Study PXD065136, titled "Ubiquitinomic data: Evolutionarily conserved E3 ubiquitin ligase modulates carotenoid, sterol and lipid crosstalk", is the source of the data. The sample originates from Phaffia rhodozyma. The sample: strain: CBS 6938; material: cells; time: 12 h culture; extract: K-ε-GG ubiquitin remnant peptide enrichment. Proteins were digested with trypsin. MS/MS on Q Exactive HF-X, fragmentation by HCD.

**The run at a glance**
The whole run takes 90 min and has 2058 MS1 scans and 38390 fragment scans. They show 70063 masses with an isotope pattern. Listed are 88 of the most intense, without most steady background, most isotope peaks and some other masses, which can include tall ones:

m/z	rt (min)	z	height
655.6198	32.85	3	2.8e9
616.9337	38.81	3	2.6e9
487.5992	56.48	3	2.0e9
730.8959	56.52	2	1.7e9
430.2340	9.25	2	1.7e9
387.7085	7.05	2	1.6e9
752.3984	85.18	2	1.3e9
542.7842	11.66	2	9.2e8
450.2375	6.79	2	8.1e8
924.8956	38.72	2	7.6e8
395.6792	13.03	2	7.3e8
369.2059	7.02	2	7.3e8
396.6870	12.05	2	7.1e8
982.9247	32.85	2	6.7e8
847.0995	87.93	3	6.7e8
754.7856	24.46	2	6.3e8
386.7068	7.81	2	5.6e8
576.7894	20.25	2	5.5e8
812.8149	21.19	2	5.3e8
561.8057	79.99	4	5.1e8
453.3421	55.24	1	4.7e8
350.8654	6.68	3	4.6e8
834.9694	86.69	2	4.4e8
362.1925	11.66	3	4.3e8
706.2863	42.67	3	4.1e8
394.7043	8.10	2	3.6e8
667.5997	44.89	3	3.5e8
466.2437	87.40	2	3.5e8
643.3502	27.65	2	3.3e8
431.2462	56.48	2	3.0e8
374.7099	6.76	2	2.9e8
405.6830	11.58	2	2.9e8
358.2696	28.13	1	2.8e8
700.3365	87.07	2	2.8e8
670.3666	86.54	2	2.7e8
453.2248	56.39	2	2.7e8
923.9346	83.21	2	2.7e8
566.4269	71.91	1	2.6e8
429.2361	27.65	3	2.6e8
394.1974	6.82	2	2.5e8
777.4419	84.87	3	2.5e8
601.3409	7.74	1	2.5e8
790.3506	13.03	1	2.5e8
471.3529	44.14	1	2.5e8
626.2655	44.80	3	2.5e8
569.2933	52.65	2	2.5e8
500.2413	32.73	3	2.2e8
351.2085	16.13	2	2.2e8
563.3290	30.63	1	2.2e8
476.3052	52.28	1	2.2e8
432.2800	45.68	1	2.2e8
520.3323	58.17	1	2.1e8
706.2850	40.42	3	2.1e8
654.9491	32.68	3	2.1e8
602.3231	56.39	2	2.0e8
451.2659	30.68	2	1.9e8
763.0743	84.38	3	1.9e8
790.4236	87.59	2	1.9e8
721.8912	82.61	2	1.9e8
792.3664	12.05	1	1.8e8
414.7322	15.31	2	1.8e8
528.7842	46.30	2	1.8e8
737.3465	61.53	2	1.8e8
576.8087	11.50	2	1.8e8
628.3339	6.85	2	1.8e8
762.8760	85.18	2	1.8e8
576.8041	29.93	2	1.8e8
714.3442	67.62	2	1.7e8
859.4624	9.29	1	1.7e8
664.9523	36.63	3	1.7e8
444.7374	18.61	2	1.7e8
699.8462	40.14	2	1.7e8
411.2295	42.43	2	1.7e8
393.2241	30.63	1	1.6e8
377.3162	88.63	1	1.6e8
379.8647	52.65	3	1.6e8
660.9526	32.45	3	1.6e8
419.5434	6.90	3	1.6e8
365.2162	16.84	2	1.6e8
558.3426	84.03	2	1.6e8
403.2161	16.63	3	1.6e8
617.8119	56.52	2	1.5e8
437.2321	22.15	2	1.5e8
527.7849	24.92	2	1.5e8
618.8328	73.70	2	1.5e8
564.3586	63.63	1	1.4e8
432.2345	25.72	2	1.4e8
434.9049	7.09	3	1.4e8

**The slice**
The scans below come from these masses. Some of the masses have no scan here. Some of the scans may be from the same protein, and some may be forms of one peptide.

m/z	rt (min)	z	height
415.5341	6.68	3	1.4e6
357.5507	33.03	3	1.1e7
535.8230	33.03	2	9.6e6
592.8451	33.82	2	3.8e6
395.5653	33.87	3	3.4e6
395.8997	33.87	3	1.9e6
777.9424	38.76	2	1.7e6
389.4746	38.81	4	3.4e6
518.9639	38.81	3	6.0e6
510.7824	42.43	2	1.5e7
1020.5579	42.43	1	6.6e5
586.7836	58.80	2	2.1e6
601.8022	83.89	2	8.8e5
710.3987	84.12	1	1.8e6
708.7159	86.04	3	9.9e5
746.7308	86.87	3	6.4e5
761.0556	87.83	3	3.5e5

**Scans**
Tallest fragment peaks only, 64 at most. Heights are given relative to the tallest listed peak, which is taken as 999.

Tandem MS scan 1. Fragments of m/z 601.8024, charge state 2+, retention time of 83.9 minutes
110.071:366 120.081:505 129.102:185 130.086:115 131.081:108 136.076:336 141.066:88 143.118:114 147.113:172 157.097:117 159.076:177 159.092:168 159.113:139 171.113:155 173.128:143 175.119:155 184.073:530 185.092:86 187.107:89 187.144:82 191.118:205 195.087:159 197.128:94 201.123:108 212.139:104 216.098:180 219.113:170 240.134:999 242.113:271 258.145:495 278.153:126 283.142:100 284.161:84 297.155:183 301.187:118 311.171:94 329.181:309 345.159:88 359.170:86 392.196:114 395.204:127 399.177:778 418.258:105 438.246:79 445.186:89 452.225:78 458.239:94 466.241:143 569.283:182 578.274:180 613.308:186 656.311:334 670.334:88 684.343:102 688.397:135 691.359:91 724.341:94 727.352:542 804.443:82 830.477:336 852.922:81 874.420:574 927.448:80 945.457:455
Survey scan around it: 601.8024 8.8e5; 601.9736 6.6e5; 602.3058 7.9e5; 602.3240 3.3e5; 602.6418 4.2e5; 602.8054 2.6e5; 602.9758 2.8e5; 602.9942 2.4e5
Annotated peaks:
399.177 → y3 +HGW
569.283 → y5 +GL
656.311 → y6 +S
727.352 → y7 +A
874.420 → y8 +F
945.457 → y9 +A
159.076 → b2 +GT
258.145 → b3 +V
329.181 → b4 +A
927.448 → y9-H2O
141.066 → b2-H2O
240.134 → b3-H2O
311.171 → b4-H2O
458.239 → b5-H2O
131.081 → a2
301.187 → a4
143.118 → int. VA-CO
171.113 → int. VA
173.128 → int. TV-CO
191.118 → int. AF-CO
195.087 → int. HG
201.123 → int. TV
216.098 → int. ASG
219.113 → int. AF
395.204 → int. SGLH
110.071 → imm H
120.081 → imm F
159.092 → imm W
Proposed peptides:
#1 GTVAFASGLHGW (99%)
Source protein: Elongation factor 2 (A0A0F7SHF5, Phaffia rhodozyma)

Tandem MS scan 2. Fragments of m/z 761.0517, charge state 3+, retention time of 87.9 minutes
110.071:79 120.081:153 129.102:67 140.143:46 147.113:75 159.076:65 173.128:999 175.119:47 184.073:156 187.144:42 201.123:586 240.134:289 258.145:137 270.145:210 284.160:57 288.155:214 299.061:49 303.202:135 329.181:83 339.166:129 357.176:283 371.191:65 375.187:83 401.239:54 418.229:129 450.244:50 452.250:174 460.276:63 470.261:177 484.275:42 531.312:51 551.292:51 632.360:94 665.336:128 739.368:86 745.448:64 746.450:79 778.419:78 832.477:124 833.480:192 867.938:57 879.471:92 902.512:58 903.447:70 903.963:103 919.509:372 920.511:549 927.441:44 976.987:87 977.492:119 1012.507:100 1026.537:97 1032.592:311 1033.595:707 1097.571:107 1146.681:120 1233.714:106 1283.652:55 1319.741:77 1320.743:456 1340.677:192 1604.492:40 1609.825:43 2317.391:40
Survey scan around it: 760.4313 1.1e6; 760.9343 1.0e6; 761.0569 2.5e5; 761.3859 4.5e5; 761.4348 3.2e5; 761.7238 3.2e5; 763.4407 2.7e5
Against scan 1, this peptide measures about 1078.54 Da heavier. Shared peaks include scan 1's b2, b3 and b4.
Annotated peaks:
175.119 → y1 +R
450.244 → y4 +FAG
551.292 → y5 +T
665.336 → y6 +N
778.419 → y7 +L
879.471 → y8 +T
1026.537 → y9 +F
1097.571 → y10 +A
1283.652 → y11 +W
1340.677 → y12 +G
739.368 → y13 2+ +H
867.938 → y16 2+ +SGL
976.987 → y18 2+ +FA
1012.507 → y19 2+ +A
159.076 → b2 +GT
258.145 → b3 +V
329.181 → b4 +A
240.134 → b3-H2O
110.071 → imm H
120.081 → imm F
977.492 → y18 2+ M+1
Proposed peptides:
#1 GTVAFASGLHGWAFTLNTFAGR (90%)
Source protein: Elongation factor 2 (A0A0F7SHF5, Phaffia rhodozyma)
Probably mixed in: TVSSILSSLTIDGVK, charge 2, m/z 760.43; its peaks: y1 147.113, b2 201.123, b3 288.155, y3 303.202, b4 375.187, y4 418.229, y5 531.312, y6 632.360, y7 745.448, y8 832.477, y9 919.509, y10 1032.592, y13 1319.741

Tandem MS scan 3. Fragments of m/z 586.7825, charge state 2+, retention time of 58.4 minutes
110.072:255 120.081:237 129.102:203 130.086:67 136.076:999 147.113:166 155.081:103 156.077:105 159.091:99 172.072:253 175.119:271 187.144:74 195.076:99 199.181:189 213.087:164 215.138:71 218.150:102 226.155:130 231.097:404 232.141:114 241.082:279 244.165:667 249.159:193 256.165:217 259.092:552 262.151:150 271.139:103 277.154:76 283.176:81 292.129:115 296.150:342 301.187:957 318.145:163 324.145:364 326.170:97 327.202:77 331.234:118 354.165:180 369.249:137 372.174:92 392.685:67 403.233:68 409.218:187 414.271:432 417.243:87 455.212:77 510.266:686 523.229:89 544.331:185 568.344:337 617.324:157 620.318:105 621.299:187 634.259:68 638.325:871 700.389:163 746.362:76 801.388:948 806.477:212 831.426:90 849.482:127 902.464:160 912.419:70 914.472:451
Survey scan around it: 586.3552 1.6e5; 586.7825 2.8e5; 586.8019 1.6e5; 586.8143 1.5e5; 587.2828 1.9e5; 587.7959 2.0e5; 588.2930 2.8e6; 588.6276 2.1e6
Annotated peaks:
175.119 → y1 +R
262.151 → y2 +S
409.218 → y3 +F
510.266 → y4 +T
638.325 → y5 +Q
801.388 → y6 +Y
914.472 → y7 +L
259.092 → b2 +EE
372.174 → b3 +L
620.318 → y5-H2O
621.299 → y5-NH3
392.685 → y6-NH3 2+
241.082 → b2-H2O
354.165 → b3-H2O
231.097 → a2
249.159 → int. LY-CO
277.154 → int. LY
292.129 → int. YQ
120.081 → imm F
136.076 → imm Y
Proposed peptides:
#1 EELYQTFSR (99%)
Source protein: Elongation factor 2 (A0A0F7SHF5, Phaffia rhodozyma)

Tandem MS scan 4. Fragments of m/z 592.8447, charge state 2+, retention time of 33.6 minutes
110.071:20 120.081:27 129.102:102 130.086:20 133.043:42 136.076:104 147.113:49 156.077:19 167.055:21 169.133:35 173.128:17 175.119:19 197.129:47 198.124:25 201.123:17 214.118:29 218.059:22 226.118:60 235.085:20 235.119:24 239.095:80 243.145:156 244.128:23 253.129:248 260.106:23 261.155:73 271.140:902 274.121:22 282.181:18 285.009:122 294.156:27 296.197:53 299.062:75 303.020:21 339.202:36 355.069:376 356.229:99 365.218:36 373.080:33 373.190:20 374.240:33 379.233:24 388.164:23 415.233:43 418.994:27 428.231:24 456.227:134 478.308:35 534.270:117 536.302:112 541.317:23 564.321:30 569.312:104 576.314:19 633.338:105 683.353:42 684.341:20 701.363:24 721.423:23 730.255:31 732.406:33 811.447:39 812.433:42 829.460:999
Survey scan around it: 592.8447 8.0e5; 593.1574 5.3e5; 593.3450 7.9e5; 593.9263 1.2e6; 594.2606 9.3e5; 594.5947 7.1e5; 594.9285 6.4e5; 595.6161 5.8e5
Annotated peaks:
147.113 → y1 +K
261.155 → y2 +N
374.240 → y3 +I
534.270 → y4 +C(cam)
633.338 → y5 +V
732.406 → y6 +V
829.460 → y7 +P
415.233 → y7 2+
536.302 → y8 2+ +K(gg)
356.229 → b2 +IK(gg)
811.447 → b6
129.102 → y1-H2O
130.086 → y1-NH3
243.145 → y2-H2O
244.128 → y2-NH3
812.433 → y7-NH3
339.202 → b2-NH3
296.197 → int. PVV
373.190 → int. VC(cam)I
388.164 → int. C(cam)IN
456.227 → int. PVVC(cam)
569.312 → int. PVVC(cam)I
683.353 → int. PVVC(cam)IN
133.043 → imm C(cam)
Proposed peptides:
#1 IK(gg)PVVC(cam)INK (99%)
Source protein: Elongation factor 2 (A0A0F7SHF5, Phaffia rhodozyma)

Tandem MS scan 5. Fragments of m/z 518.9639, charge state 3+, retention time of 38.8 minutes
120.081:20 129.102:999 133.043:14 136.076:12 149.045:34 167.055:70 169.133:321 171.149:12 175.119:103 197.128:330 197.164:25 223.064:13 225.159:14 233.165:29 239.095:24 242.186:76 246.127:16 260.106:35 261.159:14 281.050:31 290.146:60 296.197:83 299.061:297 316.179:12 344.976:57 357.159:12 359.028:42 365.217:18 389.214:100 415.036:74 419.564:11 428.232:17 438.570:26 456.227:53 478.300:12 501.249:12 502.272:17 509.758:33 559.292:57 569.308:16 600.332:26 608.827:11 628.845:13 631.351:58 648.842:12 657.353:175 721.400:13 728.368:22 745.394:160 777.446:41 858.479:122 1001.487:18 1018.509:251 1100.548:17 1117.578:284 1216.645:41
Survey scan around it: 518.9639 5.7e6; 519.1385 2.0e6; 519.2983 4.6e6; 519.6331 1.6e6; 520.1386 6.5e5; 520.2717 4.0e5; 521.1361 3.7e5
Annotated peaks:
175.119 → y1 +R
290.146 → y2 +D
389.214 → y3 +V
631.351 → y4 +K(gg)
316.179 → y4 2+
745.394 → y5 +N
858.479 → y6 +I
1018.509 → y7 +C(cam)
509.758 → y7 2+
1117.578 → y8 +V
559.292 → y8 2+
1216.645 → y9 +V
608.827 → y9 2+
657.353 → y10 2+ +P
438.570 → y10 3+
721.400 → y11 2+ +K
242.186 → b2 +IK
728.368 → y5-NH3
1001.487 → y7-NH3
501.249 → y7-NH3 2+
1100.548 → y8-NH3
648.842 → y10-NH3 2+
225.159 → b2-NH3
296.197 → int. PVV
456.227 → int. PVVC(cam)
569.308 → int. PVVC(cam)I
133.043 → imm C(cam)
Proposed peptides:
#1 IKPVVC(cam)INK(gg)VDR (99%)
Source protein: Elongation factor 2 (A0A0F7SHF5, Phaffia rhodozyma)

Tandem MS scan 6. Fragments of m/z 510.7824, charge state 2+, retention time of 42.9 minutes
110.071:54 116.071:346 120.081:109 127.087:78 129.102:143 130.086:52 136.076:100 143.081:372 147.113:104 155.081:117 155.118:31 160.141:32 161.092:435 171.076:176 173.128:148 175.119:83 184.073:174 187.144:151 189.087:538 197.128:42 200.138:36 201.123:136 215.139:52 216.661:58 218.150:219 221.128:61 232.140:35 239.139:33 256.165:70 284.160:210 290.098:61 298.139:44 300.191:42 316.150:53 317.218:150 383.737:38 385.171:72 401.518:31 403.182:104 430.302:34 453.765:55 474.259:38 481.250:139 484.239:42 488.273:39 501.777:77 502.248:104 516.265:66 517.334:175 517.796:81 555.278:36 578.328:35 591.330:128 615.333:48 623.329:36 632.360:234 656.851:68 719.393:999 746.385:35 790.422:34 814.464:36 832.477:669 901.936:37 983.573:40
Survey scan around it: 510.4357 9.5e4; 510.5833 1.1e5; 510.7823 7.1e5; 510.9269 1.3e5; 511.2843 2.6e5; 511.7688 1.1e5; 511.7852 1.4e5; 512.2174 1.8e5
Annotated peaks:
147.113 → y1 +K
218.150 → y2 +A
317.218 → y3 +V
430.302 → y4 +L
517.334 → y5 +S
632.360 → y6 +D
719.393 → y7 +S
832.477 → y8 +L
189.087 → b2 +ST
129.102 → y1-H2O
130.086 → y1-NH3
200.138 → y2-H2O
201.123 → y2-NH3
300.191 → y3-NH3
615.333 → y6-NH3
814.464 → y8-H2O
171.076 → b2-H2O
284.160 → b3-H2O
161.092 → a2
501.777 → p-H2O 2+
187.144 → int. TL-CO
197.128 → int. TL-H2O
215.139 → int. TL
290.098 → int. SDS
298.139 → int. LSD-H2O
316.150 → int. LSD
403.182 → int. LSDS
Proposed peptides:
#1 STLSDSLVAK (99%)
Source protein: Elongation factor 2 (A0A0F7SHF5, Phaffia rhodozyma)

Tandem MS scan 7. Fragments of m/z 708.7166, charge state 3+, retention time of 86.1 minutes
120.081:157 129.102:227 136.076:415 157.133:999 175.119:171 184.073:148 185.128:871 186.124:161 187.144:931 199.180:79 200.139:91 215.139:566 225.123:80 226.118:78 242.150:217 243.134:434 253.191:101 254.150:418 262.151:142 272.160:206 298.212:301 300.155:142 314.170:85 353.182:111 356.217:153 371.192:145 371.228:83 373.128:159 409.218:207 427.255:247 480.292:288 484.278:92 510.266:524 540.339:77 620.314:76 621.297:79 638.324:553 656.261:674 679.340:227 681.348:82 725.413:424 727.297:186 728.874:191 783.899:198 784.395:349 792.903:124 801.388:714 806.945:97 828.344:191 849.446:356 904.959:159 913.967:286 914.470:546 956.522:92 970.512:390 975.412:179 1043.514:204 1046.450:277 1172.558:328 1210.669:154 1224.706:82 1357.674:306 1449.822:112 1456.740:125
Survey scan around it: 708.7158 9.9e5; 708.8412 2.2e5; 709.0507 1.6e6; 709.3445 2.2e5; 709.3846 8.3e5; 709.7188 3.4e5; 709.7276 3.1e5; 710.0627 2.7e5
Relative to scan 3, the neutral mass is about 951.58 Da heavier. The peaks in common include scan 3's y1, y2, y3, y4, y5, y6 and y7. Shifted by that mass: that scan's b2 to 1210.669 (b11 here).
Annotated peaks:
175.119 → y1 +R
262.151 → y2 +S
409.218 → y3 +F
510.266 → y4 +T
638.324 → y5 +Q
801.388 → y6 +Y
914.470 → y7 +L
1043.514 → y8 +E
1172.558 → y9 +E
1357.674 → y11 +GK
679.340 → y11 2+
1456.740 → y12 +V
728.874 → y12 2+
792.903 → y13 2+ +Q
849.446 → y14 2+ +L
913.967 → y15 2+ +E
970.512 → y16 2+ +L
185.128 → b2 +AL
298.212 → b3 +L
427.255 → b4 +E
540.339 → b5 +L
1210.669 → b11
620.314 → y5-H2O
621.297 → y5-NH3
783.899 → y13-H2O 2+
784.395 → y13-NH3 2+
904.959 → y15-H2O 2+
157.133 → a2
186.124 → int. GK
215.139 → int. LE-CO
225.123 → int. LE-H2O
242.150 → int. LQ
243.134 → int. LE
353.182 → int. ELQ-H2O
356.217 → int. LLE
371.192 → int. ELQ
484.278 → int. LELQ
120.081 → imm F
136.076 → imm Y
Proposed peptides:
#1 ALLELQVGKEELYQTFSR (99%)
Source protein: Elongation factor 2 (A0A0F7SHF5, Phaffia rhodozyma)

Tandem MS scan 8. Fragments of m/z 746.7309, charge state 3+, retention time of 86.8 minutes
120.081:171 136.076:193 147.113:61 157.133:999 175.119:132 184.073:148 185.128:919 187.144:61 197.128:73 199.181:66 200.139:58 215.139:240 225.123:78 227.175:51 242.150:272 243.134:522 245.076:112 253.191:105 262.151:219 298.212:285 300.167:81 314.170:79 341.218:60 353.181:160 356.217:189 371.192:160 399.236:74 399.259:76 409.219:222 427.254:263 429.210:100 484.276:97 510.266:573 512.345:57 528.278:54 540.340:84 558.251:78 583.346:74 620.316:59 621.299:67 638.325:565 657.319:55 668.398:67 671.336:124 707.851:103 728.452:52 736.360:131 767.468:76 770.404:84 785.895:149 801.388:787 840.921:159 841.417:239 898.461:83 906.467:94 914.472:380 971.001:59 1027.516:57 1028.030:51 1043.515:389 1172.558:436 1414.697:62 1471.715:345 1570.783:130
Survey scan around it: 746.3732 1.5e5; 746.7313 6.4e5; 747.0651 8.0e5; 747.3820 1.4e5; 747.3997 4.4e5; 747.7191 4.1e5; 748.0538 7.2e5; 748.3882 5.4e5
Against scan 7, this peptide measures about 114.04 Da heavier. The peaks in common include that scan's y2, y3, y4, y5, y6, y7, y8 and y9. Shifted by that mass, divided by the ion's charge: that scan's y11 to 1471.715, y11 2+ to 736.360, y12 to 1570.783, y12 2+ to 785.895, y14 2+ to 906.467.
Annotated peaks:
175.119 → y1 +R
262.151 → y2 +S
409.219 → y3 +F
510.266 → y4 +T
638.325 → y5 +Q
801.388 → y6 +Y
914.472 → y7 +L
1043.515 → y8 +E
1172.558 → y9 +E
1414.697 → y10 +K(gg)
707.851 → y10 2+
1471.715 → y11 +G
736.360 → y11 2+
1570.783 → y12 +V
785.895 → y12 2+
906.467 → y14 2+ +LQ
185.128 → b2 +AL
298.212 → b3 +L
427.254 → b4 +E
540.340 → b5 +L
668.398 → b6 +Q
767.468 → b7 +V
620.316 → y5-H2O
621.299 → y5-NH3
840.921 → y13-H2O 2+
841.417 → y13-NH3 2+
157.133 → a2
399.259 → a4
512.345 → a5
199.181 → int. LL-CO
215.139 → int. LE-CO
225.123 → int. LE-H2O
227.175 → int. LL
242.150 → int. LQ
243.134 → int. LE
300.167 → int. GK(gg)
341.218 → int. LQV
353.181 → int. ELQ-H2O
356.217 → int. LLE
371.192 → int. ELQ
399.236 → int. VGK(gg)
429.210 → int. GK(gg)E
484.276 → int. LELQ
528.278 → int. VGK(gg)E
558.251 → int. GK(gg)EE
120.081 → imm F
136.076 → imm Y
Proposed peptides:
#1 ALLELQVGK(gg)EELYQTFSR (99%)
Source protein: Elongation factor 2 (A0A0F7SHF5, Phaffia rhodozyma)

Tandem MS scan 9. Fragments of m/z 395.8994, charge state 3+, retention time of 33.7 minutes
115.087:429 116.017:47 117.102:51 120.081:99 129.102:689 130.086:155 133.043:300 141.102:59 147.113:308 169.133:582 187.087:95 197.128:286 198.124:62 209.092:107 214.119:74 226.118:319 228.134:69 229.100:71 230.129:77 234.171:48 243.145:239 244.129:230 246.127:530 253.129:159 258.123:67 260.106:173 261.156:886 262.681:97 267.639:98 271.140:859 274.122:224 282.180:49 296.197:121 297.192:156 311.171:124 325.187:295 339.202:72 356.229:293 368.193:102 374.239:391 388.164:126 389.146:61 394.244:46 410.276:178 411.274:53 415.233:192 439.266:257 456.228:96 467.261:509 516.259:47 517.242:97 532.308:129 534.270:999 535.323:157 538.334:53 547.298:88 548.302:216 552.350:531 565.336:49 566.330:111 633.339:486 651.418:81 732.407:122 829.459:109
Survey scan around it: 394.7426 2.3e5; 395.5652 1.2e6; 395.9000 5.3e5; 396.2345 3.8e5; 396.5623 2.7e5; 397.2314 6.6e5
Annotated peaks:
147.113 → y1 +K
261.156 → y2 +N
374.239 → y3 +I
534.270 → y4 +C(cam)
267.639 → y4 2+
633.339 → y5 +V
732.407 → y6 +V
829.459 → y7 +P
415.233 → y7 2+
356.229 → b2 +IK(gg)
552.350 → b4 +PV
651.418 → b5 +V
129.102 → y1-H2O
130.086 → y1-NH3
243.145 → y2-H2O
244.129 → y2-NH3
516.259 → y4-H2O
517.242 → y4-NH3
339.202 → b2-NH3
535.323 → b4-NH3
296.197 → int. PVV
388.164 → int. C(cam)IN
439.266 → int. K(gg)PV
456.228 → int. PVVC(cam)
538.334 → int. K(gg)PVV
133.043 → imm C(cam)
Proposed peptides:
#1 IK(gg)PVVC(cam)INK picked at isotope +1 (99%)
Source protein: Elongation factor 2 (A0A0F7SHF5, Phaffia rhodozyma)

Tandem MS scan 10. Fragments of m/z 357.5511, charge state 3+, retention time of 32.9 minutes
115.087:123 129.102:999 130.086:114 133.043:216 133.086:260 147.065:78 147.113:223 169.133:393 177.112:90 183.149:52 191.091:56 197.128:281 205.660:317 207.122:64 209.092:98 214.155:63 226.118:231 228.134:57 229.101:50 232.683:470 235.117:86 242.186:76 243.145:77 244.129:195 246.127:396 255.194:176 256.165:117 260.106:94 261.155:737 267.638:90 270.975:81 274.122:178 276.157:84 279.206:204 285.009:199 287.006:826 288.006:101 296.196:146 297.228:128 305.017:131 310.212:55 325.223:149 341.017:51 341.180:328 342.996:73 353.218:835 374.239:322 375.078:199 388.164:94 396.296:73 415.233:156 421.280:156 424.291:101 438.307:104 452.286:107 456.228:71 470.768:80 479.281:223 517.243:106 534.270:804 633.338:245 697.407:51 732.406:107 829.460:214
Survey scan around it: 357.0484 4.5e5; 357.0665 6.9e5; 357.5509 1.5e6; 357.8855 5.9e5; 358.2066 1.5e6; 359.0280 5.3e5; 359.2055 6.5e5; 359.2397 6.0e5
Relative to scan 4, the neutral mass is about 114.04 Da lighter. The peaks in common include scan 4's y1, y2, y3, y4, y5, y6, y7 and y7 2+. Shifted by that mass, divided by the ion's charge: scan 4's b2 to 242.186, b6 to 697.407, y8 2+ to 479.281.
Annotated peaks:
147.113 → y1 +K
261.155 → y2 +N
374.239 → y3 +I
534.270 → y4 +C(cam)
267.638 → y4 2+
633.338 → y5 +V
732.406 → y6 +V
829.460 → y7 +P
415.233 → y7 2+
479.281 → y8 2+ +K
242.186 → b2 +IK
438.307 → b4 +PV
697.407 → b6 +VC(cam)
129.102 → y1-H2O
130.086 → y1-NH3
243.145 → y2-H2O
244.129 → y2-NH3
517.243 → y4-NH3
470.768 → y8-NH3 2+
421.280 → b4-NH3
296.196 → int. PVV
325.223 → int. KPV
388.164 → int. C(cam)IN
424.291 → int. KPVV
456.228 → int. PVVC(cam)
133.043 → imm C(cam)
Proposed peptides:
#1 IKPVVC(cam)INK (99%)
Source protein: Elongation factor 2 (A0A0F7SHF5, Phaffia rhodozyma)

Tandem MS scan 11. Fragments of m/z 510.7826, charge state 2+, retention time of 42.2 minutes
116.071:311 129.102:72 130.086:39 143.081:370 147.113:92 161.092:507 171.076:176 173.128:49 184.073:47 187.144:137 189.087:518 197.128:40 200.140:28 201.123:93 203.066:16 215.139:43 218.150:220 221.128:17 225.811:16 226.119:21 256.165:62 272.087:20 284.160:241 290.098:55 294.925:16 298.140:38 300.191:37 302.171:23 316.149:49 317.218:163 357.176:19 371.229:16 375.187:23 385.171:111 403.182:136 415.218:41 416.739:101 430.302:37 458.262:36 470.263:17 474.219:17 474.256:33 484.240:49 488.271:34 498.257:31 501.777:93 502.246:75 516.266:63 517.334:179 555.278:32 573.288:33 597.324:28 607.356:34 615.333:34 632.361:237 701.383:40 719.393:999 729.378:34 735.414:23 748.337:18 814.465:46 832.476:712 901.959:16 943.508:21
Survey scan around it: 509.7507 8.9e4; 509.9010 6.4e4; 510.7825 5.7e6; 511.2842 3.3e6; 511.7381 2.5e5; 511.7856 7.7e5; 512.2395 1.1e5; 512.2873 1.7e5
Same precursor as scan 6. Recurring here: that scan's y1, y2, y3, y4, y5, y6, y7 and y8.
Annotated peaks:
147.113 → y1 +K
218.150 → y2 +A
317.218 → y3 +V
430.302 → y4 +L
517.334 → y5 +S
632.361 → y6 +D
719.393 → y7 +S
832.476 → y8 +L
416.739 → y8 2+
189.087 → b2 +ST
302.171 → b3 +L
129.102 → y1-H2O
130.086 → y1-NH3
200.140 → y2-H2O
201.123 → y2-NH3
300.191 → y3-NH3
615.333 → y6-NH3
701.383 → y7-H2O
814.465 → y8-H2O
458.262 → y9-H2O 2+
171.076 → b2-H2O
284.160 → b3-H2O
161.092 → a2
501.777 → p-H2O 2+
187.144 → int. TL-CO
197.128 → int. TL-H2O
203.066 → int. SD
215.139 → int. TL
272.087 → int. SDS-H2O
290.098 → int. SDS
298.140 → int. LSD-H2O
316.149 → int. LSD
371.229 → int. SLVA
403.182 → int. LSDS
415.218 → int. DSLV
Proposed peptides:
#1 STLSDSLVAK (99%)
Source protein: Elongation factor 2 (A0A0F7SHF5, Phaffia rhodozyma)

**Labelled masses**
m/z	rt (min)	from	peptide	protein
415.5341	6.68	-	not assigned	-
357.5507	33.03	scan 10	IKPVVC(cam)INK	Elongation factor 2 (A0A0F7SHF5)
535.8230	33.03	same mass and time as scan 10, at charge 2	IKPVVC(cam)INK	Elongation factor 2 (A0A0F7SHF5)
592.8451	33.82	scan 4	IK(gg)PVVC(cam)INK	Elongation factor 2 (A0A0F7SHF5)
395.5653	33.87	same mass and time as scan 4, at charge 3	IK(gg)PVVC(cam)INK	Elongation factor 2 (A0A0F7SHF5)
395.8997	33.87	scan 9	IK(gg)PVVC(cam)INK picked at isotope +1	Elongation factor 2 (A0A0F7SHF5)
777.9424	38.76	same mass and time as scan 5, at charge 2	IKPVVC(cam)INK(gg)VDR	Elongation factor 2 (A0A0F7SHF5)
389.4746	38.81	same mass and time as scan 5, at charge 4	IKPVVC(cam)INK(gg)VDR	Elongation factor 2 (A0A0F7SHF5)
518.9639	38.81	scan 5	IKPVVC(cam)INK(gg)VDR	Elongation factor 2 (A0A0F7SHF5)
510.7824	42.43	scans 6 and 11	STLSDSLVAK	Elongation factor 2 (A0A0F7SHF5)
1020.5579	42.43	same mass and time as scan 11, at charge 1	STLSDSLVAK	Elongation factor 2 (A0A0F7SHF5)
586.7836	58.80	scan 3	EELYQTFSR	Elongation factor 2 (A0A0F7SHF5)
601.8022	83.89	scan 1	GTVAFASGLHGW	Elongation factor 2 (A0A0F7SHF5)
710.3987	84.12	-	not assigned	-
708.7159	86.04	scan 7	ALLELQVGKEELYQTFSR	Elongation factor 2 (A0A0F7SHF5)
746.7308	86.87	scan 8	ALLELQVGK(gg)EELYQTFSR	Elongation factor 2 (A0A0F7SHF5)
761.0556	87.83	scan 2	GTVAFASGLHGWAFTLNTFAGR	Elongation factor 2 (A0A0F7SHF5)

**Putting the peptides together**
- Scans 1, 2, 3, 4, 5, 6, 7, 8, 9, 10 and 11: 7 peptides of Elongation factor 2 (A0A0F7SHF5, Phaffia rhodozyma). These scans cover residues 25-34, 143-172 and 199-220 of its 834 residues.